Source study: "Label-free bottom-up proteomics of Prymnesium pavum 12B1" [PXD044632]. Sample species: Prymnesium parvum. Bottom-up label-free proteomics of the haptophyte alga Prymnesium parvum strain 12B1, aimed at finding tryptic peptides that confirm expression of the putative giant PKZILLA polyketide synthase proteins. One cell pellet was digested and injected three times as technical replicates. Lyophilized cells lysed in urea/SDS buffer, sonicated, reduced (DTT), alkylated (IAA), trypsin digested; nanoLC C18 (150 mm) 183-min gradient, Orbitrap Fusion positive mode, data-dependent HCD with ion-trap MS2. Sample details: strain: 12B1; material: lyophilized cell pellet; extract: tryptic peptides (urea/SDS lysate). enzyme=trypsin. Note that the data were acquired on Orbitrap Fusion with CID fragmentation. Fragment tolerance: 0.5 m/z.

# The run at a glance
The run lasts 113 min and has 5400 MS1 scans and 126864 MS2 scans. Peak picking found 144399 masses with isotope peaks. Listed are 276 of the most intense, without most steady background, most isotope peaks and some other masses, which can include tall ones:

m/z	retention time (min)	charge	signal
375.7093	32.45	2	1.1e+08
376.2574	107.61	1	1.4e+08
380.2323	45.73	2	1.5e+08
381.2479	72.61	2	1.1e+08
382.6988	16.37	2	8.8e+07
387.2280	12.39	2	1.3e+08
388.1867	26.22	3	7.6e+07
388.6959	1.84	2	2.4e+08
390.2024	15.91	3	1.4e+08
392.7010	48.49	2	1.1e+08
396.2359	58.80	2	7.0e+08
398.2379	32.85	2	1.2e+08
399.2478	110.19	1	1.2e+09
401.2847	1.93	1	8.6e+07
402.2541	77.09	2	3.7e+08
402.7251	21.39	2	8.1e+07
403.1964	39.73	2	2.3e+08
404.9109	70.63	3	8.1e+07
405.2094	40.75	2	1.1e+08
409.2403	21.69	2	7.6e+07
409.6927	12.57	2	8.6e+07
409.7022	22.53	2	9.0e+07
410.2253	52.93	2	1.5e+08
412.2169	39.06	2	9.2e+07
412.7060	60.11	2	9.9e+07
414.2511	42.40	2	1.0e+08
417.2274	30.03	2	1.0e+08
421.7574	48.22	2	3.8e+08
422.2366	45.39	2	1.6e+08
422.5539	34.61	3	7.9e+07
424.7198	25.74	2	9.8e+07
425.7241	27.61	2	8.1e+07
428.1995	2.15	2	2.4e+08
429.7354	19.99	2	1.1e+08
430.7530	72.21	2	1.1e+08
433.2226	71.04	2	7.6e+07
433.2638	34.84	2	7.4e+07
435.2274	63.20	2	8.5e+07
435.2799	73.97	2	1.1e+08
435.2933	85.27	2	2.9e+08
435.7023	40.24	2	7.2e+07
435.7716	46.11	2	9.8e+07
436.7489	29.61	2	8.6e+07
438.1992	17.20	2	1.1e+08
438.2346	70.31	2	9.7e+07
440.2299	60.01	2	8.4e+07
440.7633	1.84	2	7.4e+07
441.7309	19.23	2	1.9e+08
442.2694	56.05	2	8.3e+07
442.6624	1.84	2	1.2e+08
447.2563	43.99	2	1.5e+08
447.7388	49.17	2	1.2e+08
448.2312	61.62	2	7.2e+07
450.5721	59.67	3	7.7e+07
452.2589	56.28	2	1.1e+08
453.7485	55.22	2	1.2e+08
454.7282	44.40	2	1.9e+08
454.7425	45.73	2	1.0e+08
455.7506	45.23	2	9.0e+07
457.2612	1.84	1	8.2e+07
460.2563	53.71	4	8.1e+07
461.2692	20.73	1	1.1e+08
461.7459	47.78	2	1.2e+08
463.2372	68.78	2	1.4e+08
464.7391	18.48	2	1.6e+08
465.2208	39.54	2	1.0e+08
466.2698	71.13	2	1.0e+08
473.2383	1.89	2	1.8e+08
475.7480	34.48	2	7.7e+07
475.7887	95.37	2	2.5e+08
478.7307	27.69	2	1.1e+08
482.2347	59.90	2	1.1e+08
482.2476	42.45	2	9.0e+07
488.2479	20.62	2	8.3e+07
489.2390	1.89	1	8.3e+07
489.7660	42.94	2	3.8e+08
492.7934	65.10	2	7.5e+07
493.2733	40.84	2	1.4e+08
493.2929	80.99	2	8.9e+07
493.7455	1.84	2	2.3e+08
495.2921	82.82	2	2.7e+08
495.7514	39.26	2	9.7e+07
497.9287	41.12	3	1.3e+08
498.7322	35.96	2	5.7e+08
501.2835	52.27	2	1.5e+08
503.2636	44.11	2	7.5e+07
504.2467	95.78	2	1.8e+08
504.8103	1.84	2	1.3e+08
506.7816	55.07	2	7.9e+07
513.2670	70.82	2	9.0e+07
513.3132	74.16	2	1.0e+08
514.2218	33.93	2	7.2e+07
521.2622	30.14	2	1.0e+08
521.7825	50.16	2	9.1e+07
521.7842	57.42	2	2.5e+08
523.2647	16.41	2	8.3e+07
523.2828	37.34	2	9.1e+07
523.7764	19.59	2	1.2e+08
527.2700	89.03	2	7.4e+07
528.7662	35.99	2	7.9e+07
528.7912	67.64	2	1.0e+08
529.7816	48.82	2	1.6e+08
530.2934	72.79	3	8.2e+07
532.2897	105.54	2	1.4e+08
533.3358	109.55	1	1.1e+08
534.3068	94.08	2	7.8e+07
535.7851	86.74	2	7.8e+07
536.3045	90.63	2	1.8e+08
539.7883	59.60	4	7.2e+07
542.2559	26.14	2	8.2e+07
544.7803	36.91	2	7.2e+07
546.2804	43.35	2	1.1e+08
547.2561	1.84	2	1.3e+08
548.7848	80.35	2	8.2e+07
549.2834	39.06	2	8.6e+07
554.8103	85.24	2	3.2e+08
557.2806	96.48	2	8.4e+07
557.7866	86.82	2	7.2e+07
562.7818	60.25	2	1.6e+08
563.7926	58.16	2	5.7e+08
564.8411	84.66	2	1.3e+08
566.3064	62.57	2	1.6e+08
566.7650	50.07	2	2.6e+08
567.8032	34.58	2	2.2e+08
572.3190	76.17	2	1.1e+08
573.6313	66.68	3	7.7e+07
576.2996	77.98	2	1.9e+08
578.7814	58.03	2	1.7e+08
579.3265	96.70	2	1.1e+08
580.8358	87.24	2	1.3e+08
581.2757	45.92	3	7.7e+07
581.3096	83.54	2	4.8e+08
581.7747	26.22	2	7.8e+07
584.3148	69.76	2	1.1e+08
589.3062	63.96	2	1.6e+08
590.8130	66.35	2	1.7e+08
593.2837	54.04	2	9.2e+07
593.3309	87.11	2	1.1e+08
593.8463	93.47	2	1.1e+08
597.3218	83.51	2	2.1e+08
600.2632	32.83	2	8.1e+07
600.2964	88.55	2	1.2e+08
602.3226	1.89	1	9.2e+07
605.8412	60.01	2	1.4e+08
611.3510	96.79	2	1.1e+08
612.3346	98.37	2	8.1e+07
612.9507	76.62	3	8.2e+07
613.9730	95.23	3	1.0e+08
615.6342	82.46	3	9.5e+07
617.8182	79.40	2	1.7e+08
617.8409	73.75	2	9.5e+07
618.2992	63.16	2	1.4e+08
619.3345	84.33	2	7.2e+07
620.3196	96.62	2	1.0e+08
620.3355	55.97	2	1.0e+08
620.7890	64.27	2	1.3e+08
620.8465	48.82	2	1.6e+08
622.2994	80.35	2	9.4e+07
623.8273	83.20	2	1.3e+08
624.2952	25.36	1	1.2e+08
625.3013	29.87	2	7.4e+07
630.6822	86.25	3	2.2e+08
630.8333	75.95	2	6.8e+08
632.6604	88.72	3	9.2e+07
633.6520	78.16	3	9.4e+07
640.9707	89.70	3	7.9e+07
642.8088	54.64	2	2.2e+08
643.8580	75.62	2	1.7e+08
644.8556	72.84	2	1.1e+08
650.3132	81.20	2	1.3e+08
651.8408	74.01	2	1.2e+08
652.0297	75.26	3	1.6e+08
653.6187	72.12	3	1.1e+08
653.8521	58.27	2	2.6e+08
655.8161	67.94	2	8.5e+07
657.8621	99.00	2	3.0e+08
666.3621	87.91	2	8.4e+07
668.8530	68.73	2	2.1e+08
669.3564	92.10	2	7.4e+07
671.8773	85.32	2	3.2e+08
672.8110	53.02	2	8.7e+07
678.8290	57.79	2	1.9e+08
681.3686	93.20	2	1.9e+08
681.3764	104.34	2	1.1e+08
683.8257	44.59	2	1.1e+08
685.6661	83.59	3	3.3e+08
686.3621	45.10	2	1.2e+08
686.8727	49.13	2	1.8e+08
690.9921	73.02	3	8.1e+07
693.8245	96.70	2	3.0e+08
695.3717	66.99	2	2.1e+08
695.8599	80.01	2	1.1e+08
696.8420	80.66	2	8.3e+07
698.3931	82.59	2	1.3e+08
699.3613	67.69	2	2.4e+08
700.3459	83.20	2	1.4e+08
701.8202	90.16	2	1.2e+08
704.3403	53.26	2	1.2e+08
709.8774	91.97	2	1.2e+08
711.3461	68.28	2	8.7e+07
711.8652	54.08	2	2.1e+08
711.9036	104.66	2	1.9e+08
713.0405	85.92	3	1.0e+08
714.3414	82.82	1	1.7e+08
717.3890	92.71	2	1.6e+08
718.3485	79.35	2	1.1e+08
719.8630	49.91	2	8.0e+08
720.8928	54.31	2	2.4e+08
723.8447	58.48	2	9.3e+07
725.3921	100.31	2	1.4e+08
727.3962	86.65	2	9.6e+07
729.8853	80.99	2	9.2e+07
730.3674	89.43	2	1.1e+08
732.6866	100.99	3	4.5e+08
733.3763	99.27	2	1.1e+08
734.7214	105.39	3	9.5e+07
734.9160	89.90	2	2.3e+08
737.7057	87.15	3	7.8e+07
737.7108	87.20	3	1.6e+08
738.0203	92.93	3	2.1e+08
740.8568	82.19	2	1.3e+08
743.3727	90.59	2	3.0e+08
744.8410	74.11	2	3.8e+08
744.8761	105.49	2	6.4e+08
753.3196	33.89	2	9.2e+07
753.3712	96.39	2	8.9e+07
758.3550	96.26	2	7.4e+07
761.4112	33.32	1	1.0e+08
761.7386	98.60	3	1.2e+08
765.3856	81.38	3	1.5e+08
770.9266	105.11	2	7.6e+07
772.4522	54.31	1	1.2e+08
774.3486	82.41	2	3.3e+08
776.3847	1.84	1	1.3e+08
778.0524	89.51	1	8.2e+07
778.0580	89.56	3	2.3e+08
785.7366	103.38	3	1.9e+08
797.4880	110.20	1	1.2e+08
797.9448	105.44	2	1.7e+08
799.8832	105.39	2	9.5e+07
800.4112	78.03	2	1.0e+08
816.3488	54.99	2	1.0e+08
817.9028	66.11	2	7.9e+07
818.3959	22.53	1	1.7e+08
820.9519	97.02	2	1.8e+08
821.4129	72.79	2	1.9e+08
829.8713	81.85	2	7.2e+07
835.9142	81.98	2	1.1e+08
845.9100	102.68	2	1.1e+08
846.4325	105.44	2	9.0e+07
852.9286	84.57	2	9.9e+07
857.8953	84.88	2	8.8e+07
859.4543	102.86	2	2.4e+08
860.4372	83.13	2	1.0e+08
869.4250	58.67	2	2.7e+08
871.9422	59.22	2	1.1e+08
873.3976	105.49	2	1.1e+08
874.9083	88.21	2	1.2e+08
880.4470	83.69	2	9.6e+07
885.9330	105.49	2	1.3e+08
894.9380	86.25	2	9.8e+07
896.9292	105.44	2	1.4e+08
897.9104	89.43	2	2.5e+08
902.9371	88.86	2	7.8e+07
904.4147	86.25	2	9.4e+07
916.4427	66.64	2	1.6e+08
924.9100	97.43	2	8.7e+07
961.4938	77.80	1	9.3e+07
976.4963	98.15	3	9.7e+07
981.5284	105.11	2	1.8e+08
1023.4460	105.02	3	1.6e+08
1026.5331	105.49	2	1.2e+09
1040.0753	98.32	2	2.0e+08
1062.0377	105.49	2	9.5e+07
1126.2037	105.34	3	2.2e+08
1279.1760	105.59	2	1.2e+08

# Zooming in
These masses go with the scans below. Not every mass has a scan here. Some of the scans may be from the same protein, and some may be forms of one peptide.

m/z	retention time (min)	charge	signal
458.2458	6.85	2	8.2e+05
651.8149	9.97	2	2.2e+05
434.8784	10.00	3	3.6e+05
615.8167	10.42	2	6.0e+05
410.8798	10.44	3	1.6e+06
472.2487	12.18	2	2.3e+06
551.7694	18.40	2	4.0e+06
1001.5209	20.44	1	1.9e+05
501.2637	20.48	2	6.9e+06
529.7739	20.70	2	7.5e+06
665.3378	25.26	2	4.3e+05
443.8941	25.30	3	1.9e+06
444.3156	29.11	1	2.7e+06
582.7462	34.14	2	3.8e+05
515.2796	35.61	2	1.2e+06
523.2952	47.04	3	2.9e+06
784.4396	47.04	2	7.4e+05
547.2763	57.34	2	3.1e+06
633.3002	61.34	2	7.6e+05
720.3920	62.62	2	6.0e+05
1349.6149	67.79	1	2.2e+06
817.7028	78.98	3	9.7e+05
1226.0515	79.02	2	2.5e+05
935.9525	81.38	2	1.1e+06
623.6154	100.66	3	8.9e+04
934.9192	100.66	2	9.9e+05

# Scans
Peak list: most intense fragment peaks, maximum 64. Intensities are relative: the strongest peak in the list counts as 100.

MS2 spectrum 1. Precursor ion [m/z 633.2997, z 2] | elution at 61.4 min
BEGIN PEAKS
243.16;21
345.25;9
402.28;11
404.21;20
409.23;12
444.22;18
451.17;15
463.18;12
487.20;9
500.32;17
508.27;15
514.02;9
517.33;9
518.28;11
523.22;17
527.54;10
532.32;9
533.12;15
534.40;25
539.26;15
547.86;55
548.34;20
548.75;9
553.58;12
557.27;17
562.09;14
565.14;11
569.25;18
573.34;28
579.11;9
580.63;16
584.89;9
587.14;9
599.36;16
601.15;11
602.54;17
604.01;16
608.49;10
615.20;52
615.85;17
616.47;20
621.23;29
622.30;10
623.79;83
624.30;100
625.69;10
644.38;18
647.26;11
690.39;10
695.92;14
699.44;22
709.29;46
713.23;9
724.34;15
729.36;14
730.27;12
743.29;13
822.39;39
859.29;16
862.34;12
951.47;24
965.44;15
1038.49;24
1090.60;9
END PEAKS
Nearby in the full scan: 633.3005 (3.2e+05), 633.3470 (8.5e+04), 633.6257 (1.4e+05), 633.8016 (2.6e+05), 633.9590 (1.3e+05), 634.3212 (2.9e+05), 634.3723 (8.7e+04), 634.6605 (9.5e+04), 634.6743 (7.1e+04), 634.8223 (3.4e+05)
Candidate sequences:
1. VGASELADGGFDK	very strong, 99%
Protein: Uncharacterized protein (AB1Y20_005080, A0AB34J359)
Identified fragments:
409.23,y3+
444.22,b5+
523.22,y5+
539.26,b6-H2O+
557.27,b6+
621.23,y6-NH3+
622.30,y6-NH3+ isotope
624.30,precursor-H2O++
709.29,y7+
743.29,b8+
822.39,y8+
951.47,y9+
1038.49,y10+

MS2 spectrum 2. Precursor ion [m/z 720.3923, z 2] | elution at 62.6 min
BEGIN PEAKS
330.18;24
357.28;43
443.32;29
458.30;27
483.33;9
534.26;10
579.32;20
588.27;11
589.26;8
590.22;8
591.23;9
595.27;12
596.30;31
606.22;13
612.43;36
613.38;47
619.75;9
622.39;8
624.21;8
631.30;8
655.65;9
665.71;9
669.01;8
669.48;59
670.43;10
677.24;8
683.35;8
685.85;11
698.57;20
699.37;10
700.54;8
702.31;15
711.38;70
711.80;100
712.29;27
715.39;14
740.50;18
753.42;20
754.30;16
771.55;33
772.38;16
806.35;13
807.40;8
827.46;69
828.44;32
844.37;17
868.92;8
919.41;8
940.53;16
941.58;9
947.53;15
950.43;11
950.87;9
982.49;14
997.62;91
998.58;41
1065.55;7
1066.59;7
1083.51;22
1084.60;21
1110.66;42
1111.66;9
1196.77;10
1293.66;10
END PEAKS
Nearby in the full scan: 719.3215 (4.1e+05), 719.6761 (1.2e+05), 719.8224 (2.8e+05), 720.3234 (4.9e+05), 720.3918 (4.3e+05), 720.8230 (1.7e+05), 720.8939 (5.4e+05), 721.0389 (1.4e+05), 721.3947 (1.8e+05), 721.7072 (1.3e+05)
Candidate sequences:
1. NSQIGLSAGPGTPIK	very strong, 99%
Protein: Tr-type G domain-containing protein (AB1Y20_006894, A0AB34J1P2)
Identified fragments:
330.18,b3+
357.28,y3+
443.32,b4+
458.30,y4+
483.33,b5-NH3+
595.27,b6-H2O+
596.30,b6-NH3+
612.43,y6+
613.38,b6+
669.48,y7+
670.43,y7+ isotope
683.35,b7-NH3+
711.80,precursor-H2O++
740.50,y8+
753.42,b8-H2O+
771.55,b8+
772.38,b8+ isotope
827.46,y9+
940.53,y10+
941.58,y10+ isotope
982.49,b11+
997.62,y11+
998.58,y11+ isotope
1065.55,b12-H2O+
1083.51,b12+
1110.66,y12+
1111.66,y12+ isotope
1293.66,b14+

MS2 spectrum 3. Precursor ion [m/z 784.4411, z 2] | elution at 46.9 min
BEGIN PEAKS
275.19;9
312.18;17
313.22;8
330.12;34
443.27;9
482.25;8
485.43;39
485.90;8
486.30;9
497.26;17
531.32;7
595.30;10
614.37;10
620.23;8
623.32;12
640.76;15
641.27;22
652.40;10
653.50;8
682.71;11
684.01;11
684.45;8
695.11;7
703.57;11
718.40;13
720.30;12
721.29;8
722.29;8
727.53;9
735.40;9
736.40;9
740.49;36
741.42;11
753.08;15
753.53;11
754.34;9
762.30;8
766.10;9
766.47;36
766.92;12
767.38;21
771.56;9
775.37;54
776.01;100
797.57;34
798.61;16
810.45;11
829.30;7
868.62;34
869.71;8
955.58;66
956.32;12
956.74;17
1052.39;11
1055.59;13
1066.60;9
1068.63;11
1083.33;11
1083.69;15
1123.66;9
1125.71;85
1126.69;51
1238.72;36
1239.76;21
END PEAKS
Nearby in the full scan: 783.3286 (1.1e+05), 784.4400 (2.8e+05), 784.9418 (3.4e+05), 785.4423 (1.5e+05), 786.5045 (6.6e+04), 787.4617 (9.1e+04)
Against scan 2, this peptide measures about 128.10 Da heavier. Recurring here: scan 2's b3+, b4+, b8+ and b12+. Moved by the same mass: that scan's y3+ to 485.43 (y4+ here), y6+ to 740.49 (y7+ here), y7+ to 797.57 (y8+ here), y8+ to 868.62 (y9+ here), y9+ to 955.58 (y10+ here).
Candidate sequences:
1. NSQIGLSAGPGTPIKK	very strong, 99%
Protein: Tr-type G domain-containing protein (AB1Y20_006894, A0AB34J1P2)
Identified fragments:
275.19,y2+
312.18,b3-H2O+
330.12,b3+
443.27,b4+
482.25,b5-H2O+
485.43,y4+
595.30,b6-H2O+
620.23,y13++
684.01,y14++
727.53,y15++
740.49,y7+
741.42,y7+ isotope
771.56,b8+
775.37,precursor-H2O++
797.57,y8+
798.61,y8+ isotope
810.45,b9-H2O+
868.62,y9+
869.71,y9+ isotope
955.58,y10+
1055.59,a12+
1066.60,b12-NH3+
1068.63,y11+
1083.69,b12+
1125.71,y12+
1126.69,y12+ isotope
1238.72,y13+
1239.76,y13+ isotope

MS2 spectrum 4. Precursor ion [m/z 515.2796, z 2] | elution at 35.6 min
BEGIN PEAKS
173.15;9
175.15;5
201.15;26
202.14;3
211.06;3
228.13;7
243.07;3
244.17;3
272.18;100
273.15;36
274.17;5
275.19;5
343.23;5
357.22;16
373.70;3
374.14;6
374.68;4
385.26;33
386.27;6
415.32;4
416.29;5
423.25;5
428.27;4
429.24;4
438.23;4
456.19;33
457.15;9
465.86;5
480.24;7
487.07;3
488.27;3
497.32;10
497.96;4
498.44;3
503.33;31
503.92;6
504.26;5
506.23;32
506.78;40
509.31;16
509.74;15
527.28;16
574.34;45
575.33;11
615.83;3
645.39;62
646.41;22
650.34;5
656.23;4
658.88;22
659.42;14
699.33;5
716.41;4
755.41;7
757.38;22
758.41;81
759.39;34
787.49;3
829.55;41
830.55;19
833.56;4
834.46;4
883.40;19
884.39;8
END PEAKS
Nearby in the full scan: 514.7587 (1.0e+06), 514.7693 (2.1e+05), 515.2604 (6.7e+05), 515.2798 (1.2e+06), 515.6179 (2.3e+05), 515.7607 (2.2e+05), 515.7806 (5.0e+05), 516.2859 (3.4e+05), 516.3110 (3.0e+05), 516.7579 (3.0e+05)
Candidate sequences:
1. AEALAAEVQK	very strong, 99%
Protein: Methyl-accepting transducer domain-containing protein (AB1Y20_013149, A0AB34IMR1)
Identified fragments:
173.15,a2+
201.15,b2+
272.18,b3+
275.19,y2+
357.22,a4+ or y3-NH3+
374.14,y3+
385.26,b4+
386.27,b4+ isotope
415.32,y8++
428.27,a5+
438.23,b5-H2O+
456.19,b5+
457.15,b5+ isotope
503.33,y4+
506.23,precursor-H2O++
509.31,b6-H2O+
527.28,b6+
574.34,y5+
575.33,y5+ isotope
645.39,y6+
646.41,y6+ isotope
755.41,b8+
758.41,y7+
759.39,y7+ isotope
829.55,y8+
830.55,y8+ isotope
883.40,b9+
884.39,b9+ isotope

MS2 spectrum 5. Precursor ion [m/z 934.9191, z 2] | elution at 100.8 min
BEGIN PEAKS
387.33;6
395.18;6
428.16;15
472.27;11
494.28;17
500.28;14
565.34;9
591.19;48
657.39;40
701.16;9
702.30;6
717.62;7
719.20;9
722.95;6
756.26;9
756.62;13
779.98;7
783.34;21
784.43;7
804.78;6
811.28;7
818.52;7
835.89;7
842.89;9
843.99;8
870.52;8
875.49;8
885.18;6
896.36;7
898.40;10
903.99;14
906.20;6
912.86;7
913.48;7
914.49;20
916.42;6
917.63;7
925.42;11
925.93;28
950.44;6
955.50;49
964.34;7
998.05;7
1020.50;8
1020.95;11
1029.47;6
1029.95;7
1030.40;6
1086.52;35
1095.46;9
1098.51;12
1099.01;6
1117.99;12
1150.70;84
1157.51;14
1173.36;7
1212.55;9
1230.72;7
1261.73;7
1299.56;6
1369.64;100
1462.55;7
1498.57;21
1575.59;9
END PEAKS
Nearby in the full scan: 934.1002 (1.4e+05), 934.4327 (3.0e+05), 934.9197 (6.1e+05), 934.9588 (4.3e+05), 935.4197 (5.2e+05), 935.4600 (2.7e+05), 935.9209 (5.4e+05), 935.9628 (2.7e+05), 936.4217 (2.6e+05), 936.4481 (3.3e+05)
Candidate sequences:
1. IAGEEPDAMGSDMSAIFK	very strong, 99%
Protein: Tr-type G domain-containing protein (AB1Y20_006894, A0AB34J1P2)
Identified fragments:
472.27,a5+
500.28,b5+
565.34,y5+
783.34,b8+
784.43,b8+ isotope
811.28,y7+
842.89,y16++
896.36,b9-H2O+
898.40,y8+
914.49,b9+
925.93,precursor-H2O++
955.50,y9+
1086.52,y10+
1157.51,y11+
1173.36,b12+
1369.64,y13+
1462.55,b15+
1498.57,y14+
1575.59,b16+

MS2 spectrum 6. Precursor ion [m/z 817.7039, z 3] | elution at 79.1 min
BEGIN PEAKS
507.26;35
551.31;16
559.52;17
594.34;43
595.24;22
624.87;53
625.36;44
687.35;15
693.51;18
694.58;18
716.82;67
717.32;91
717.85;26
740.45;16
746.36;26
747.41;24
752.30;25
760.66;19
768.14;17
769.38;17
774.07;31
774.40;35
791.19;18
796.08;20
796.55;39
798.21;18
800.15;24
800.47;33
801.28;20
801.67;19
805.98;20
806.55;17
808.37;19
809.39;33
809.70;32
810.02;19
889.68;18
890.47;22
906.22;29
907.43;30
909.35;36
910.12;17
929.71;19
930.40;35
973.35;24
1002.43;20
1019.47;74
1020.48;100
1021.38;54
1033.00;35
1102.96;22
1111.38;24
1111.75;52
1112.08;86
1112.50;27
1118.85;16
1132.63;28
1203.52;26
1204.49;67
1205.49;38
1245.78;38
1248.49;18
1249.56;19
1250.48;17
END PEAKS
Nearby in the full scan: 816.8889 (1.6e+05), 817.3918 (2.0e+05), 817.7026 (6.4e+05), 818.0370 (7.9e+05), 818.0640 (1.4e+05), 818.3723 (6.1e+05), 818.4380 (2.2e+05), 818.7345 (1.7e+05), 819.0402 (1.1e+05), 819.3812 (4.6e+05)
Candidate sequences:
1. VVQDDM[Oxidation]SDLPSPIETDVSSDASK	strong, 90%
Protein: Methyl-accepting transducer domain-containing protein (AB1Y20_013149, A0AB34IMR1)
Identified fragments:
507.26,y5+
594.34,y6+
595.24,y6+ isotope
624.87,y12++
717.32,y14++
808.37,y8+
909.35,y9+
929.71,b17++
1002.43,b9-NH3+
1019.47,b9+
1203.52,b11+

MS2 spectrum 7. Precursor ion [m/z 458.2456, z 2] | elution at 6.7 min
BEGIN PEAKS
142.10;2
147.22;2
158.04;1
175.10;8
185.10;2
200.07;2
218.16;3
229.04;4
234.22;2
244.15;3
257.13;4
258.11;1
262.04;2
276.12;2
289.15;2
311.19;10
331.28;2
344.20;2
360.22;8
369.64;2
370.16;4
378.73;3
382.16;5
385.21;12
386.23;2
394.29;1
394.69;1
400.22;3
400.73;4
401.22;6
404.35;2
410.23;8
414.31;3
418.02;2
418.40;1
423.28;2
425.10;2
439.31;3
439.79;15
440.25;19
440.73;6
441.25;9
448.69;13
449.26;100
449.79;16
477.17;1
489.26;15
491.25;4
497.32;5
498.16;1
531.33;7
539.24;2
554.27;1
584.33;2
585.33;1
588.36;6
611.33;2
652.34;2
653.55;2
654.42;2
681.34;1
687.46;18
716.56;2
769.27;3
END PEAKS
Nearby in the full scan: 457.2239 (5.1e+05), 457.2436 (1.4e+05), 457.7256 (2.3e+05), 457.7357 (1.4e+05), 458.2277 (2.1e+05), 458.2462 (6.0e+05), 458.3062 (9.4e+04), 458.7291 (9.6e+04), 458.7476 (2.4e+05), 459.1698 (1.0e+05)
Candidate sequences:
1. QAQVEAAAK	very strong, 99%
Protein: Methyl-accepting transducer domain-containing protein (AB1Y20_013149, A0AB34IMR1)
Identified fragments:
218.16,y2+
289.15,y3+
311.19,b3-NH3+
360.22,y4+
385.21,y8-H2O++
410.23,b4-NH3+
449.26,precursor-H2O++
489.26,y5+
539.24,b5-NH3+
588.36,y6+

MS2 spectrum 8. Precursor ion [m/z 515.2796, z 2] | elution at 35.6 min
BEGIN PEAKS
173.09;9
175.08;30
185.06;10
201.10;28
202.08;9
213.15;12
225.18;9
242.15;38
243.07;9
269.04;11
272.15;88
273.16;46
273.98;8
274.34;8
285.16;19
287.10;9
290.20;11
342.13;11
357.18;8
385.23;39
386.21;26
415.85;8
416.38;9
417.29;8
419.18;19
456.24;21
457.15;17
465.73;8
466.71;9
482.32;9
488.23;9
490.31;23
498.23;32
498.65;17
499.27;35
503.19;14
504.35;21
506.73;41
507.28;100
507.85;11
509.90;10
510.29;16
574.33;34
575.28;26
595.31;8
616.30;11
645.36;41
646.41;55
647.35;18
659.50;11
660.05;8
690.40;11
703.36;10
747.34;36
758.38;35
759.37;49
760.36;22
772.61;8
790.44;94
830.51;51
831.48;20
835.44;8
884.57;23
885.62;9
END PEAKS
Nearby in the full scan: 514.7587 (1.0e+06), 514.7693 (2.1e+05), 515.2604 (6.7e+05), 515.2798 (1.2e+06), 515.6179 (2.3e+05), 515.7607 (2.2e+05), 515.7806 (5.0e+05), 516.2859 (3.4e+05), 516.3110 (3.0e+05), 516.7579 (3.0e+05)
Same precursor as scan 4 and at about the same time. The peaks in common include scan 4's b2+, b3+, b4+, b5+, y4+, y5+, y6+ and y7+.
Candidate sequences:
1. AEALAAEVQK	very strong, 99%
Protein: Methyl-accepting transducer domain-containing protein (AB1Y20_013149, A0AB34IMR1)
Identified fragments:
173.09,a2+
201.10,b2+
272.15,b3+
357.18,a4+ or y3-NH3+
385.23,b4+
456.24,b5+
503.19,y4+
574.33,y5+
645.36,y6+
758.38,y7+

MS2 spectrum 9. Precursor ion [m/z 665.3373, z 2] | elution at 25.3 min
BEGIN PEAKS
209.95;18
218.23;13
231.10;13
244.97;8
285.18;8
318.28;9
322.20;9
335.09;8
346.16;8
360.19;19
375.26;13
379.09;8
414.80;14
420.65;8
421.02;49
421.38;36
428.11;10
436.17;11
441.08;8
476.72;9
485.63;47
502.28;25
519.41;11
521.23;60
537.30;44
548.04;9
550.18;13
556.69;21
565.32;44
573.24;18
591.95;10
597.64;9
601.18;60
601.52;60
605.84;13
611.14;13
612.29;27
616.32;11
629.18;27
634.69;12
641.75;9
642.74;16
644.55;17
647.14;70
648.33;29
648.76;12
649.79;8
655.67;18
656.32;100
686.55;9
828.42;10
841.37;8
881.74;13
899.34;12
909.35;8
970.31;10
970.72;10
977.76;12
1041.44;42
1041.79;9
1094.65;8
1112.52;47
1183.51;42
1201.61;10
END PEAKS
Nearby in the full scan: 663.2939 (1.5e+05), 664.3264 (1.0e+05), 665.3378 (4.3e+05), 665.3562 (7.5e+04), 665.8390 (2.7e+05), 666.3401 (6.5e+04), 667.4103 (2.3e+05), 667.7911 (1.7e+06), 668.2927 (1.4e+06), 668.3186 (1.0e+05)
Candidate sequences:
1. EAAREEAAAAAAAK	very strong, 99%
Protein: Methyl-accepting transducer domain-containing protein (AB1Y20_013149, A0AB34IMR1)
Identified fragments:
218.23,y2+
360.19,y4+
414.80,b8++
428.11,b4+
485.63,b10++
502.28,y6+
521.23,b11++
565.32,y12++
573.24,y7+
601.18,y13++
656.32,precursor-H2O++
828.42,b8+
899.34,b9+
970.31,b10+
1041.44,b11+
1112.52,b12+
1183.51,b13+

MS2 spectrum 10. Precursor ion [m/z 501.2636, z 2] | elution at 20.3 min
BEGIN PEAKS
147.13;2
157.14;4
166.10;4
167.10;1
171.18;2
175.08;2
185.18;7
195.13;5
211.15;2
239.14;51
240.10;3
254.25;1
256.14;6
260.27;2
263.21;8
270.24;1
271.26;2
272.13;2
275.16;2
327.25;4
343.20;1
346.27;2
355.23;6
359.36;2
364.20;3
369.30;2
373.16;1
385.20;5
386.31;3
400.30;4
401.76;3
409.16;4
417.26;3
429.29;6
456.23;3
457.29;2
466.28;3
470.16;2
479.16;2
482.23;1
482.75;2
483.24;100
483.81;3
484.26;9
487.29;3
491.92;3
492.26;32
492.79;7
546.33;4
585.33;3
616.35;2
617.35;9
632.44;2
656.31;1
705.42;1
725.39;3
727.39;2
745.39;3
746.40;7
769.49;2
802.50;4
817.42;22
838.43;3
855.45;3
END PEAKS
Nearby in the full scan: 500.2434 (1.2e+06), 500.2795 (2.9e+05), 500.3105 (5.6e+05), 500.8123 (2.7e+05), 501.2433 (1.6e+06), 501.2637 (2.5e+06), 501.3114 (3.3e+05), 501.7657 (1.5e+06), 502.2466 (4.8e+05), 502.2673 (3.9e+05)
Candidate sequences:
1. ALAEAEAAQK	very strong, 99%
Protein: Methyl-accepting transducer domain-containing protein (AB1Y20_013149, A0AB34IMR1)
Identified fragments:
147.13,y1+
157.14,a2+
185.18,b2+
256.14,b3+
275.16,y2+
346.27,y3+
385.20,b4+
417.26,y4+
456.23,b5+
492.26,precursor-H2O++
546.33,y5+
585.33,b6+
617.35,y6+
727.39,b8+
746.40,y7+
817.42,y8+
838.43,b9-NH3+
855.45,b9+

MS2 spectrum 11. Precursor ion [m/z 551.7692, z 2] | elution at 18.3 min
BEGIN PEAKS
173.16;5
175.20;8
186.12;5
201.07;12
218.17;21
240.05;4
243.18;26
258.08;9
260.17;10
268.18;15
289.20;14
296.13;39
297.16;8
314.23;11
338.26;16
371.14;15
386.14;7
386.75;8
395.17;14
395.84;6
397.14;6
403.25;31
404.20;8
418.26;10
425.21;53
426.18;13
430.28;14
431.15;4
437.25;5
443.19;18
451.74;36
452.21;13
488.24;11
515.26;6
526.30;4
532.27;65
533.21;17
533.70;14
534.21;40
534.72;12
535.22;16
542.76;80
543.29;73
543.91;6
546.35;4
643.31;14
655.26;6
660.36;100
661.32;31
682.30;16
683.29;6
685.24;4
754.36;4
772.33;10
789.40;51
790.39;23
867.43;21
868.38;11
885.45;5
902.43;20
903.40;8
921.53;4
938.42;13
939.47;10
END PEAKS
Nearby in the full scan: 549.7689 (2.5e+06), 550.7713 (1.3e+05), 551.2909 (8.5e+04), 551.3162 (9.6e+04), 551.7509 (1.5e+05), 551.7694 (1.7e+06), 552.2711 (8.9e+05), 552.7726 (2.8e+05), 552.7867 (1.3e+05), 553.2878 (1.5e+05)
Candidate sequences:
1. EALEQENAAK	very strong, 99%
Protein: Methyl-accepting transducer domain-containing protein (AB1Y20_013149, A0AB34IMR1)
Identified fragments:
173.16,a2+
201.07,b2+
218.17,y2+
289.20,y3+
296.13,b3-H2O+
314.23,b3+
395.17,y7++
403.25,y4+
404.20,y4+ isotope
425.21,b4-H2O+
426.18,b4-H2O+ isotope
443.19,b4+
451.74,y8++
515.26,y5-NH3+
532.27,y5+
533.21,y5+ isotope
542.76,precursor-H2O++
643.31,y6-NH3+
660.36,y6+
661.32,y6+ isotope
682.30,b6-H2O+
772.33,y7-NH3+
789.40,y7+
790.39,y7+ isotope
867.43,b8-H2O+
902.43,y8+
903.40,y8+ isotope
938.42,b9-H2O+
939.47,b9-H2O+ isotope

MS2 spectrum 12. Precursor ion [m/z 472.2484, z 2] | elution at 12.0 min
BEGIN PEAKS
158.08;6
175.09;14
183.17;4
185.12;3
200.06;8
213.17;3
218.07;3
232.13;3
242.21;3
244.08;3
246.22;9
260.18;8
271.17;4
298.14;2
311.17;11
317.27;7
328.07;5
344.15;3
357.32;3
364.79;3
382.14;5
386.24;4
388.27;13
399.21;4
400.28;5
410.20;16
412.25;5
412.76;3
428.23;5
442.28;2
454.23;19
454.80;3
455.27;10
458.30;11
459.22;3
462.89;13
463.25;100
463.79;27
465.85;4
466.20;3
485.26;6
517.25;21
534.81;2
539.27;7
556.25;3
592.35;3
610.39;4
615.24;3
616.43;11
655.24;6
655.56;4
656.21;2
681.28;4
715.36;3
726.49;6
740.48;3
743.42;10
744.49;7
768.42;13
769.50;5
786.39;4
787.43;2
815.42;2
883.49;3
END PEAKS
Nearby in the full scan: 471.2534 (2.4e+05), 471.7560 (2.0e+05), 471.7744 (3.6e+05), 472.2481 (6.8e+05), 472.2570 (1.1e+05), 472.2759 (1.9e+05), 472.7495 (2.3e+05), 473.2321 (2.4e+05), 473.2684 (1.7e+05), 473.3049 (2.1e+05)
Candidate sequences:
1. QAQVEAAAR	very strong, 99%
Protein: Methyl-accepting transducer domain-containing protein (AB1Y20_013149, A0AB34IMR1)
Identified fragments:
175.09,y1+
183.17,b2-NH3+
246.22,y2+
311.17,b3-NH3+
317.27,y3+
388.27,y4+
410.20,b4-NH3+
463.25,precursor-H2O++
517.25,y5+
539.27,b5-NH3+
556.25,b5+
610.39,b6-NH3+
616.43,y6+
681.28,b7-NH3+
726.49,y7-H2O+
815.42,y8+

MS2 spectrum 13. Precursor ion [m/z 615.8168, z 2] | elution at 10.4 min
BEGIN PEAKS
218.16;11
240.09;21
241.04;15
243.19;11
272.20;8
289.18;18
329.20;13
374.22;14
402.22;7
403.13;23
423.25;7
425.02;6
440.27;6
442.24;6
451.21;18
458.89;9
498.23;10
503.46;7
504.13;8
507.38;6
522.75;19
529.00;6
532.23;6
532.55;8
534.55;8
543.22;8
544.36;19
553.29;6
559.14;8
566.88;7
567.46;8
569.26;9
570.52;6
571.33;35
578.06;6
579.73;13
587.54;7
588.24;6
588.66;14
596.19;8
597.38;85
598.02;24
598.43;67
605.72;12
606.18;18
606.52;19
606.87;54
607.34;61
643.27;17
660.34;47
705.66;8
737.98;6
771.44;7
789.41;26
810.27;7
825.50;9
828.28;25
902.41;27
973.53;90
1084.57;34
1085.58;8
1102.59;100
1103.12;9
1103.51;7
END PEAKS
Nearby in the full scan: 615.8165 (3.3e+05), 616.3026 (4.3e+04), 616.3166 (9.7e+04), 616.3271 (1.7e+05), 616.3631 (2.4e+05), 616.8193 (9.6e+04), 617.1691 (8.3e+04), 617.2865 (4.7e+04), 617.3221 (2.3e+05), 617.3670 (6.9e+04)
Compared with scan 11, this peptide measures about 128.10 Da heavier. The peaks in common include that scan's y2+, y3+, y4+, y5+, y6+, y7+ and y8+. Moved by the same mass: scan 11's b2+ to 329.20 (b3+ here), b3+ to 442.24 (b4+ here), b4+ to 571.33 (b5+ here).
Candidate sequences:
1. KEALEQENAAK	very strong, 99%
Protein: Methyl-accepting transducer domain-containing protein (AB1Y20_013149, A0AB34IMR1)
Identified fragments:
218.16,y2+
240.09,b2-H2O+
272.20,y3-NH3+
289.18,y3+
329.20,b3+
403.13,y4+
442.24,b4+
532.23,y5+
553.29,b5-H2O+
571.33,b5+
606.87,precursor-H2O++
643.27,y6-NH3+
660.34,y6+
771.44,y7-H2O+
789.41,y7+
810.27,b7-H2O+
828.28,b7+
902.41,y8+
973.53,y9+
1084.57,b10+
1085.58,b10+ isotope
1102.59,y10+

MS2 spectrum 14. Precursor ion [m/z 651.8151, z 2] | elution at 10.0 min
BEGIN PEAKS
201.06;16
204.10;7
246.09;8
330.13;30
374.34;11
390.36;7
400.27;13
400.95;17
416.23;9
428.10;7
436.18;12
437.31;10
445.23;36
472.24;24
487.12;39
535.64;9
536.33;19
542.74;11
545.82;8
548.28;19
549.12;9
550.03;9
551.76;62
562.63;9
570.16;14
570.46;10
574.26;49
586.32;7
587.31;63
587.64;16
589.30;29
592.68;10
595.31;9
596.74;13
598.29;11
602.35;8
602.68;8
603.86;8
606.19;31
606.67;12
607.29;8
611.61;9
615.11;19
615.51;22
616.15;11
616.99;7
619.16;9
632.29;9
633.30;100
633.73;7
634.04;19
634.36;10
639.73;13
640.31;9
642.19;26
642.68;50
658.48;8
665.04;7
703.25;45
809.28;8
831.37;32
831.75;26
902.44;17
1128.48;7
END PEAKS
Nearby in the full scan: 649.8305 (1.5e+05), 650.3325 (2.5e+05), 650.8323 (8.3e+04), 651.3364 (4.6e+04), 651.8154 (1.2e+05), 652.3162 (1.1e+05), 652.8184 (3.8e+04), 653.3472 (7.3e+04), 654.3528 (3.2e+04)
Candidate sequences:
1. AEEAAKEEAQAR	very strong, 99%
Protein: Methyl-accepting transducer domain-containing protein (AB1Y20_013149, A0AB34IMR1)
Identified fragments:
201.06,b2+
246.09,y2+
330.13,b3+
374.34,y3+
416.23,y7++
428.10,y4-NH3+
445.23,y4+
472.24,b5+
487.12,y9++
551.76,y10++
574.26,y5+
642.68,precursor-H2O++
703.25,y6+
831.37,y7+
902.44,y8+
1128.48,b11+

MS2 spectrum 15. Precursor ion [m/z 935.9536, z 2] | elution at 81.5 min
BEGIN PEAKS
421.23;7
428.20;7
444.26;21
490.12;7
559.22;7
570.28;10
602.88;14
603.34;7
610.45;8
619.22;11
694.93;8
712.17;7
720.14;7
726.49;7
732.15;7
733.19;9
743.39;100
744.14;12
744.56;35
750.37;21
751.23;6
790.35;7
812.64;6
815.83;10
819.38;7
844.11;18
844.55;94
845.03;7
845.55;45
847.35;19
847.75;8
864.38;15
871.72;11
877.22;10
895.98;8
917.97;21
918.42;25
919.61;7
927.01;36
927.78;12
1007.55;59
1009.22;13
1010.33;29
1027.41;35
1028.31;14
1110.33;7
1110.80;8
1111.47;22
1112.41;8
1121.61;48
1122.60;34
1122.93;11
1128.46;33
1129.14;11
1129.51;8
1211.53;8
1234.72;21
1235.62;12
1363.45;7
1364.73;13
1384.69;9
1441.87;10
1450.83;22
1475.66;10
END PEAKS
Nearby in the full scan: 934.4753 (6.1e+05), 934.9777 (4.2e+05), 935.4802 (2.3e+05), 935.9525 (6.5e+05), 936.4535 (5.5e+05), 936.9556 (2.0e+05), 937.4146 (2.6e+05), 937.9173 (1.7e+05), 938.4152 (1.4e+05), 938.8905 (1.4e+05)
Candidate sequences:
1. AGYESELNYTPTTSPLK	very strong, 99%
Protein: Uncharacterized protein (AB1Y20_005080, A0AB34J359)
Identified fragments:
421.23,b4+
444.26,y4+
490.12,b5-H2O+
619.22,b6-H2O+
726.49,y7-NH3+
743.39,y7+
750.37,b7+
751.23,b7+ isotope
790.35,y14++
844.55,y8+
847.35,b8-NH3+
864.38,b8+
927.01,precursor-H2O++
1007.55,y9+
1010.33,b9-NH3+
1027.41,b9+
1028.31,b9+ isotope
1111.47,b10-NH3+
1112.41,b10-NH3+ isotope
1121.61,y10+
1122.60,y10+ isotope
1128.46,b10+
1234.72,y11+
1235.62,y11+ isotope
1450.83,y13+

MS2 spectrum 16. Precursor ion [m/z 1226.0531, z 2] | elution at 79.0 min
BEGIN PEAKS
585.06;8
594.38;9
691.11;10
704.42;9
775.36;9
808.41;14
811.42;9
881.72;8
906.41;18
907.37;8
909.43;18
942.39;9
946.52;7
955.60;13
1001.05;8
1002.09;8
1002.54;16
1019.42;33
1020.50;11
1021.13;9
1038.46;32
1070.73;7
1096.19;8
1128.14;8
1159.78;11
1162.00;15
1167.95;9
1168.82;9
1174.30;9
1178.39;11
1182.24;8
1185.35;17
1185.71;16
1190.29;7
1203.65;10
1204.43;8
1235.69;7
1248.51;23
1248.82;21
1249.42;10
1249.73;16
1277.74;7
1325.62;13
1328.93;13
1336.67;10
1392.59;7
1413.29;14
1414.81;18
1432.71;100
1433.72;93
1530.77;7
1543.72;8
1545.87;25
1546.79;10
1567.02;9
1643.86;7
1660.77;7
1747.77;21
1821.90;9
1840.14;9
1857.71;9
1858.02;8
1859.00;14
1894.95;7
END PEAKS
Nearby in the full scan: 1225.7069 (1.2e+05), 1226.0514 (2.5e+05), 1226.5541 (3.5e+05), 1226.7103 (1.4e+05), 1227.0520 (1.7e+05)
The same neutral mass as scan 6, in a different charge state and at about the same time. The peaks in common include scan 6's b9+, b11+, y6+, y8+ and y9+.
Candidate sequences:
1. VVQDDM[Oxidation]SDLPSPIETDVSSDASK	strong, 90%
Protein: Methyl-accepting transducer domain-containing protein (AB1Y20_013149, A0AB34IMR1)
Identified fragments:
594.38,y6+
704.42,b6+
808.41,y8+
906.41,b8+
907.37,b8+ isotope
909.43,y9+
1002.54,b9-NH3+
1019.42,b9+
1038.46,y10+
1203.65,b11+
1248.51,y12+
1432.71,y14+
1433.72,y14+ isotope
1545.87,y15+
1546.79,y15+ isotope
1660.77,y16+
1747.77,y17+
1857.71,b17+
1894.95,y18+

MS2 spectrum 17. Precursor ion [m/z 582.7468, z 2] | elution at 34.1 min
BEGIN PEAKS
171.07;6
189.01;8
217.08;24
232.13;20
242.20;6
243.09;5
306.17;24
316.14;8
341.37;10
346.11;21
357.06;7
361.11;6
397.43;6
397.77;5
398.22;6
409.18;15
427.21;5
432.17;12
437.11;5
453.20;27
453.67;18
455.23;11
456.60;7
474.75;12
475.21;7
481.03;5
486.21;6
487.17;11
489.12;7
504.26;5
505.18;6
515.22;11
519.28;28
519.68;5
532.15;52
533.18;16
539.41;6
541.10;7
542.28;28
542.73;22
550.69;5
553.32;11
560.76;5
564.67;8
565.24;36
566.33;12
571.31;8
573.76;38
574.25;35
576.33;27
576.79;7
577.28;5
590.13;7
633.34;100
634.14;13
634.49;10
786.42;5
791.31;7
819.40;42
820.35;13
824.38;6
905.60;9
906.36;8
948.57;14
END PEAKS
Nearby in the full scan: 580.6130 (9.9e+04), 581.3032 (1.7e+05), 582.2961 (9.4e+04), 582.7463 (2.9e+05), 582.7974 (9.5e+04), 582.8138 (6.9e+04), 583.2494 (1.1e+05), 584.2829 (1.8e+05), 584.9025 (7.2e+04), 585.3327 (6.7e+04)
Candidate sequences:
1. TDEWGGSAEGR	very strong, 99%
Protein: Uncharacterized protein (AB1Y20_005080, A0AB34J359)
Identified fragments:
189.01,a2+
217.08,b2+
232.13,y2+
346.11,b3+
361.11,y3+
432.17,y4+
474.75,y9++
504.26,a4+
515.22,b4-NH3+
519.28,y5+
532.15,b4+
533.18,b4+ isotope
571.31,b5-H2O+
573.76,precursor-H2O++
576.33,y6+
633.34,y7+
634.14,y7+ isotope
786.42,b8-H2O+
819.40,y8+
820.35,y8+ isotope

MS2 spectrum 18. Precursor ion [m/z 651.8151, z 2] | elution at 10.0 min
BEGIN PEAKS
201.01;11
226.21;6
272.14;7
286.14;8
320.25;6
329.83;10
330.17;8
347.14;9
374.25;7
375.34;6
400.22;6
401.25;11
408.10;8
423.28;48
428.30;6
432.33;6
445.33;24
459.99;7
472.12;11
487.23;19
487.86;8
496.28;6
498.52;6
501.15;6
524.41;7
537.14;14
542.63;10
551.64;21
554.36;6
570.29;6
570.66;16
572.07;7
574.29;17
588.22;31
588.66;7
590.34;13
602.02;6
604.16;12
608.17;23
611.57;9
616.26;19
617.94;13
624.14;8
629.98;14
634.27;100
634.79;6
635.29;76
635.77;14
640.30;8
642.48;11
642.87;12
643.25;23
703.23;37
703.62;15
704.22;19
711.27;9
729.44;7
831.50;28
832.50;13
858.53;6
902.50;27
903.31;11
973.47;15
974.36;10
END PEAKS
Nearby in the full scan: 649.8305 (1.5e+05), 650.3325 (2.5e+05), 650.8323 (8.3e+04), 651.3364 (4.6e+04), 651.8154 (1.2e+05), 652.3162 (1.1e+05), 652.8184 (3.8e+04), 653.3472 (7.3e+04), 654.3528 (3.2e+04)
The same precursor as scan 14 and at about the same time. The peaks in common include that scan's b5+, y3+, y4+, y5+, y6+, y7+, y8+ and y9++.
Candidate sequences:
1. AEEAAKEEAQAR	very strong, 99%
Protein: Methyl-accepting transducer domain-containing protein (AB1Y20_013149, A0AB34IMR1)
Identified fragments:
201.01,b2+
330.17,b3+
374.25,y3+
401.25,b4+
428.30,y4-NH3+
445.33,y4+
472.12,b5+
487.23,y9++
574.29,y5+
616.26,y11++
642.87,precursor-H2O++
703.23,y6+
711.27,b7-H2O+
729.44,b7+
831.50,y7+
832.50,y7+ isotope
858.53,b8+
902.50,y8+
903.31,y8+ isotope
973.47,y9+
974.36,y9+ isotope

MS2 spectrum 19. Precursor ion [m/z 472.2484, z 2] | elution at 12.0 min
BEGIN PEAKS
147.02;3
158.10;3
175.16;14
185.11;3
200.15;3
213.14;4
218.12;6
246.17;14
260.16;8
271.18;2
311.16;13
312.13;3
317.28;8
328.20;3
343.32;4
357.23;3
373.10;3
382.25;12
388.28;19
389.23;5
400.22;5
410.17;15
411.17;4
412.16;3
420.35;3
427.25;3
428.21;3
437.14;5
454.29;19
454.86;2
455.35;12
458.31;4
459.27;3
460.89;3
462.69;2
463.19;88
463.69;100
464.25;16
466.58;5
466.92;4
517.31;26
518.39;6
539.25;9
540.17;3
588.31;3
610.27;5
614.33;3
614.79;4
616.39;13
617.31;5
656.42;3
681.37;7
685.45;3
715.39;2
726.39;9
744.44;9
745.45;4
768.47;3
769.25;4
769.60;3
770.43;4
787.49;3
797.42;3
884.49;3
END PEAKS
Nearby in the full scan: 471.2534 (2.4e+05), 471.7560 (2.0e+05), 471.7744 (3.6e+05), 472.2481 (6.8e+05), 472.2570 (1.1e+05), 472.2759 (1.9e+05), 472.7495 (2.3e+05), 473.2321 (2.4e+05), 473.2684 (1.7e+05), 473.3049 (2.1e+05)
The same precursor as scan 12 and at about the same time. The peaks in common include scan 12's y1+, y2+, y3+, y4+, y5+ and y6+.
Candidate sequences:
1. QAQVEAAAR	very strong, 99%
Protein: Methyl-accepting transducer domain-containing protein (AB1Y20_013149, A0AB34IMR1)
Identified fragments:
158.10,y1-NH3+
175.16,y1+
200.15,b2+
246.17,y2+
311.16,b3-NH3+
317.28,y3+
328.20,b3+
388.28,y4+
389.23,y4+ isotope
410.17,b4-NH3+
411.17,b4-NH3+ isotope
427.25,b4+
463.69,precursor-H2O++
517.31,y5+
518.39,y5+ isotope
539.25,b5-NH3+
540.17,b5-NH3+ isotope
610.27,b6-NH3+
616.39,y6+
617.31,y6+ isotope
681.37,b7-NH3+
726.39,y7-H2O+
744.44,y7+
745.45,y7+ isotope
797.42,y8-H2O+

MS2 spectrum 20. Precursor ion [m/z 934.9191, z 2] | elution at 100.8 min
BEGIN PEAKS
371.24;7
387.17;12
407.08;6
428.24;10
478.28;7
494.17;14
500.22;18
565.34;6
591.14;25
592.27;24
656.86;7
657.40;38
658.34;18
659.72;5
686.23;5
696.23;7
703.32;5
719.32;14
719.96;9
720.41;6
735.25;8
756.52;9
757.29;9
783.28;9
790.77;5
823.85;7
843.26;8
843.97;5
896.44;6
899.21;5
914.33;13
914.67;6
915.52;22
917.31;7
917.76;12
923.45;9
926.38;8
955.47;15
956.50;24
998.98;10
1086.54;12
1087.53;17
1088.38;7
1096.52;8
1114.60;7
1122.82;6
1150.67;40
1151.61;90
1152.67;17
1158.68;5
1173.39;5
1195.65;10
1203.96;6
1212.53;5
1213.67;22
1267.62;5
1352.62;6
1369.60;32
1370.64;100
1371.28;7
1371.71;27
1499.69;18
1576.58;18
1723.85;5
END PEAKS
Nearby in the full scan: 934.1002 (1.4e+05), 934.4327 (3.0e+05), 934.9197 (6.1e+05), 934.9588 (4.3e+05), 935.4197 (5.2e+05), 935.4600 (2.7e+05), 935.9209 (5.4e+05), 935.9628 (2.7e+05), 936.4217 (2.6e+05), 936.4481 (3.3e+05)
Same precursor as scan 5 and at about the same time. The peaks in common include scan 5's b5+, b8+, b9+, b12+, y5+, y9+, y10+ and y13+.
Candidate sequences:
1. IAGEEPDAMGSDMSAIFK	strong, 90%
Protein: Tr-type G domain-containing protein (AB1Y20_006894, A0AB34J1P2)
Identified fragments:
371.24,b4+
478.28,y4+
500.22,b5+
565.34,y5+
696.23,y6+
783.28,b8+
896.44,b9-H2O+
914.33,b9+
955.47,y9+
1086.54,y10+
1173.39,b12+
1352.62,y13-NH3+
1369.60,y13+

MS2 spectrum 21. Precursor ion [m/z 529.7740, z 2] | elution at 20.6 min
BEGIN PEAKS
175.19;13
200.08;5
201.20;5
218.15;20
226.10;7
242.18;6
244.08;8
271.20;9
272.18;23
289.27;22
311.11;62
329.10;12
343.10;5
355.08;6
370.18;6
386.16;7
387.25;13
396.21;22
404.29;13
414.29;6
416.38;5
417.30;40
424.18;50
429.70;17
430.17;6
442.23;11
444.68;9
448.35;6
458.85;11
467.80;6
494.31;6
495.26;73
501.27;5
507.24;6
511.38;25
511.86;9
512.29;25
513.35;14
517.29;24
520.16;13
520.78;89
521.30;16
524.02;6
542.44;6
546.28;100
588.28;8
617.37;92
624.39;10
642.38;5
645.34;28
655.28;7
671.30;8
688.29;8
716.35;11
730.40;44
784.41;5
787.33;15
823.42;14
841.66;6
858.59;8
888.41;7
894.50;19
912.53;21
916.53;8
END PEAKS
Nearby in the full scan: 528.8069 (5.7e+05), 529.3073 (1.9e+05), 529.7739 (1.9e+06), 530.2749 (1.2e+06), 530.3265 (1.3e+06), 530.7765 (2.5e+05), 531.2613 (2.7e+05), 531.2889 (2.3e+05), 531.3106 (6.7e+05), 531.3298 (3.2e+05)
Candidate sequences:
1. EAQLAEQAAK	very strong, 99%
Protein: Methyl-accepting transducer domain-containing protein (AB1Y20_013149, A0AB34IMR1)
Identified fragments:
218.15,y2+
271.20,y3-H2O+
272.18,y3-NH3+
289.27,y3+
311.11,b3-H2O+
329.10,b3+
414.29,a4+
417.30,y4+
424.18,b4-H2O+
429.70,y8++
442.23,b4+
495.26,b5-H2O+
513.35,b5+
520.78,precursor-H2O++
546.28,y5+
617.37,y6+
624.39,b6-H2O+
642.38,b6+
730.40,y7+
823.42,b8-H2O+
858.59,y8+
894.50,b9-H2O+
912.53,b9+

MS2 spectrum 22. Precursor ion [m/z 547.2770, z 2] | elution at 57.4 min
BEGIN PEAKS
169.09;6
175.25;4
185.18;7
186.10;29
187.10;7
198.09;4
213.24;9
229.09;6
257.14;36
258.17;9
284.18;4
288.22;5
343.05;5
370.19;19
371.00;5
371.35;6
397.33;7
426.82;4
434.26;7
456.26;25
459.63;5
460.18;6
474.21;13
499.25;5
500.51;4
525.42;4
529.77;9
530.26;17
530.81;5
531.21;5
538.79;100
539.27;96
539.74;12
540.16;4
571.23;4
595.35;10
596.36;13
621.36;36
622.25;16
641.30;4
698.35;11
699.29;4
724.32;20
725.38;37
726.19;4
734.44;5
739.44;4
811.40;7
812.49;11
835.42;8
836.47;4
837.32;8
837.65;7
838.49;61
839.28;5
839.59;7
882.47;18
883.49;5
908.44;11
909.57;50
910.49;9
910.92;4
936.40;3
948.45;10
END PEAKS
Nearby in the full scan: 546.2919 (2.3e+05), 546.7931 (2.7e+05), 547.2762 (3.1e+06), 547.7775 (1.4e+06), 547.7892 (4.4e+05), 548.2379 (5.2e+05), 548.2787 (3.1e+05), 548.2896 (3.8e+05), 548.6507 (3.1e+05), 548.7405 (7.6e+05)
Candidate sequences:
1. NAALEYDGIK	strong, 90%
Protein: Tr-type G domain-containing protein (AB1Y20_006894, A0AB34J1P2)
Identified fragments:
169.09,b2-NH3+
186.10,b2+
229.09,a3+
257.14,b3+
370.19,b4+
371.00,b4+ isotope
499.25,b5+
595.35,y5+
724.32,y6+
837.32,y7+
908.44,y8+

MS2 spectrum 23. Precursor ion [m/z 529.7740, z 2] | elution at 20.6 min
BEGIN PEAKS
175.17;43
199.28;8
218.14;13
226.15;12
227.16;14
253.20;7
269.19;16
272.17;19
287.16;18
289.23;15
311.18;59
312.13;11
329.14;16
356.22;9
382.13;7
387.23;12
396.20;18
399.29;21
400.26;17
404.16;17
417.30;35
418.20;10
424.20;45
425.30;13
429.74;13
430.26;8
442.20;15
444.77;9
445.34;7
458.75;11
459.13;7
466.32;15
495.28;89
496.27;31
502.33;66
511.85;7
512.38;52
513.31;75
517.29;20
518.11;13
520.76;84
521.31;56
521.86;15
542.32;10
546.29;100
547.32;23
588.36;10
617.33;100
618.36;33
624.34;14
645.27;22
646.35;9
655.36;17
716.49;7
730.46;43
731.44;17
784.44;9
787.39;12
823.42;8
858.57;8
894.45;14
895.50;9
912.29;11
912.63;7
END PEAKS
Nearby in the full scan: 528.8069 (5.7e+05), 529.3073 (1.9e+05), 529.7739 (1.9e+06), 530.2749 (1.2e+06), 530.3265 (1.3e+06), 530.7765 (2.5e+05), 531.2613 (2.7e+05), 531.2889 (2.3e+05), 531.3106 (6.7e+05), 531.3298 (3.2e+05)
Same precursor as scan 21 and at about the same time. Shared peaks include scan 21's y2+, y3+, y4+, y5+, y6+, y7+, y8+ and y8++.
Candidate sequences:
1. EAQLAEQAAK	very strong, 99%
Protein: Methyl-accepting transducer domain-containing protein (AB1Y20_013149, A0AB34IMR1)
Identified fragments:
218.14,y2+
272.17,y3-NH3+
289.23,y3+
311.18,b3-H2O+
329.14,b3+
399.29,y4-H2O+
417.30,y4+
418.20,y4+ isotope
424.20,b4-H2O+
429.74,y8++
442.20,b4+
495.28,b5-H2O+
496.27,b5-H2O+ isotope
513.31,b5+
520.76,precursor-H2O++
546.29,y5+
547.32,y5+ isotope
617.33,y6+
618.36,y6+ isotope
624.34,b6-H2O+
730.46,y7+
731.44,y7+ isotope
823.42,b8-H2O+
858.57,y8+
894.45,b9-H2O+

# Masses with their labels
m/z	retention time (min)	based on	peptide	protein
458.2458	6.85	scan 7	QAQVEAAAK	Methyl-accepting transducer domain-containing protein (A0AB34IMR1)
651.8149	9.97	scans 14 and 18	AEEAAKEEAQAR	Methyl-accepting transducer domain-containing protein (A0AB34IMR1)
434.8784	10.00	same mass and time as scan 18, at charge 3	AEEAAKEEAQAR	Methyl-accepting transducer domain-containing protein (A0AB34IMR1)
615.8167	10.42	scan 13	KEALEQENAAK	Methyl-accepting transducer domain-containing protein (A0AB34IMR1)
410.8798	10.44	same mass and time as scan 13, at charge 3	KEALEQENAAK	Methyl-accepting transducer domain-containing protein (A0AB34IMR1)
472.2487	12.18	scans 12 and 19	QAQVEAAAR	Methyl-accepting transducer domain-containing protein (A0AB34IMR1)
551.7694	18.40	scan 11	EALEQENAAK	Methyl-accepting transducer domain-containing protein (A0AB34IMR1)
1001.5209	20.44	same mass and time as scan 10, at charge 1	ALAEAEAAQK	Methyl-accepting transducer domain-containing protein (A0AB34IMR1)
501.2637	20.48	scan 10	ALAEAEAAQK	Methyl-accepting transducer domain-containing protein (A0AB34IMR1)
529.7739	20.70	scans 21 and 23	EAQLAEQAAK	Methyl-accepting transducer domain-containing protein (A0AB34IMR1)
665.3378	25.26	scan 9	EAAREEAAAAAAAK	Methyl-accepting transducer domain-containing protein (A0AB34IMR1)
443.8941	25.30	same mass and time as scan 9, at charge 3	EAAREEAAAAAAAK	Methyl-accepting transducer domain-containing protein (A0AB34IMR1)
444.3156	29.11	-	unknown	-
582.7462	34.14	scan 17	TDEWGGSAEGR	Uncharacterized protein (A0AB34J359)
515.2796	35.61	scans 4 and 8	AEALAAEVQK	Methyl-accepting transducer domain-containing protein (A0AB34IMR1)
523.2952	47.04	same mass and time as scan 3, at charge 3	NSQIGLSAGPGTPIKK	Tr-type G domain-containing protein (A0AB34J1P2)
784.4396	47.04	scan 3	NSQIGLSAGPGTPIKK	Tr-type G domain-containing protein (A0AB34J1P2)
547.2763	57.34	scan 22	NAALEYDGIK	Tr-type G domain-containing protein (A0AB34J1P2)
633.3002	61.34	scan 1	VGASELADGGFDK	Uncharacterized protein (A0AB34J359)
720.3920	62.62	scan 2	NSQIGLSAGPGTPIK	Tr-type G domain-containing protein (A0AB34J1P2)
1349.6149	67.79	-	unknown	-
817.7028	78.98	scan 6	VVQDDM[Oxidation]SDLPSPIETDVSSDASK	Methyl-accepting transducer domain-containing protein (A0AB34IMR1)
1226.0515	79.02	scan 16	VVQDDM[Oxidation]SDLPSPIETDVSSDASK	Methyl-accepting transducer domain-containing protein (A0AB34IMR1)
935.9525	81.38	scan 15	AGYESELNYTPTTSPLK	Uncharacterized protein (A0AB34J359)
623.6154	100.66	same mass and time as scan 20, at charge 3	IAGEEPDAMGSDMSAIFK	Tr-type G domain-containing protein (A0AB34J1P2)
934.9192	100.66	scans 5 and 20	IAGEEPDAMGSDMSAIFK	Tr-type G domain-containing protein (A0AB34J1P2)

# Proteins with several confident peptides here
- Scans 1, 15 and 17: 3 peptides of Uncharacterized protein (AB1Y20_005080, A0AB34J359). These scans cover residues 185-195, 364-380 and 453-465 of its 722 residues.
- Scans 2, 3, 5, 20 and 22: 4 peptides of Tr-type G domain-containing protein (AB1Y20_006894, A0AB34J1P2). These scans cover residues 106-115, 217-234 and 279-294 of its 645 residues.
- Scans 4, 6, 7, 8, 9, 10, 11, 12, 13, 14, 16, 18, 19, 21 and 23: 10 peptides of Methyl-accepting transducer domain-containing protein (AB1Y20_013149, A0AB34IMR1). These scans cover residues 115-124, 938-947, 963-971, 1449-1459, 1666-1679, 1681-1689, 1732-1754, 2373-2382 and 2397-2408 of its 2520 residues.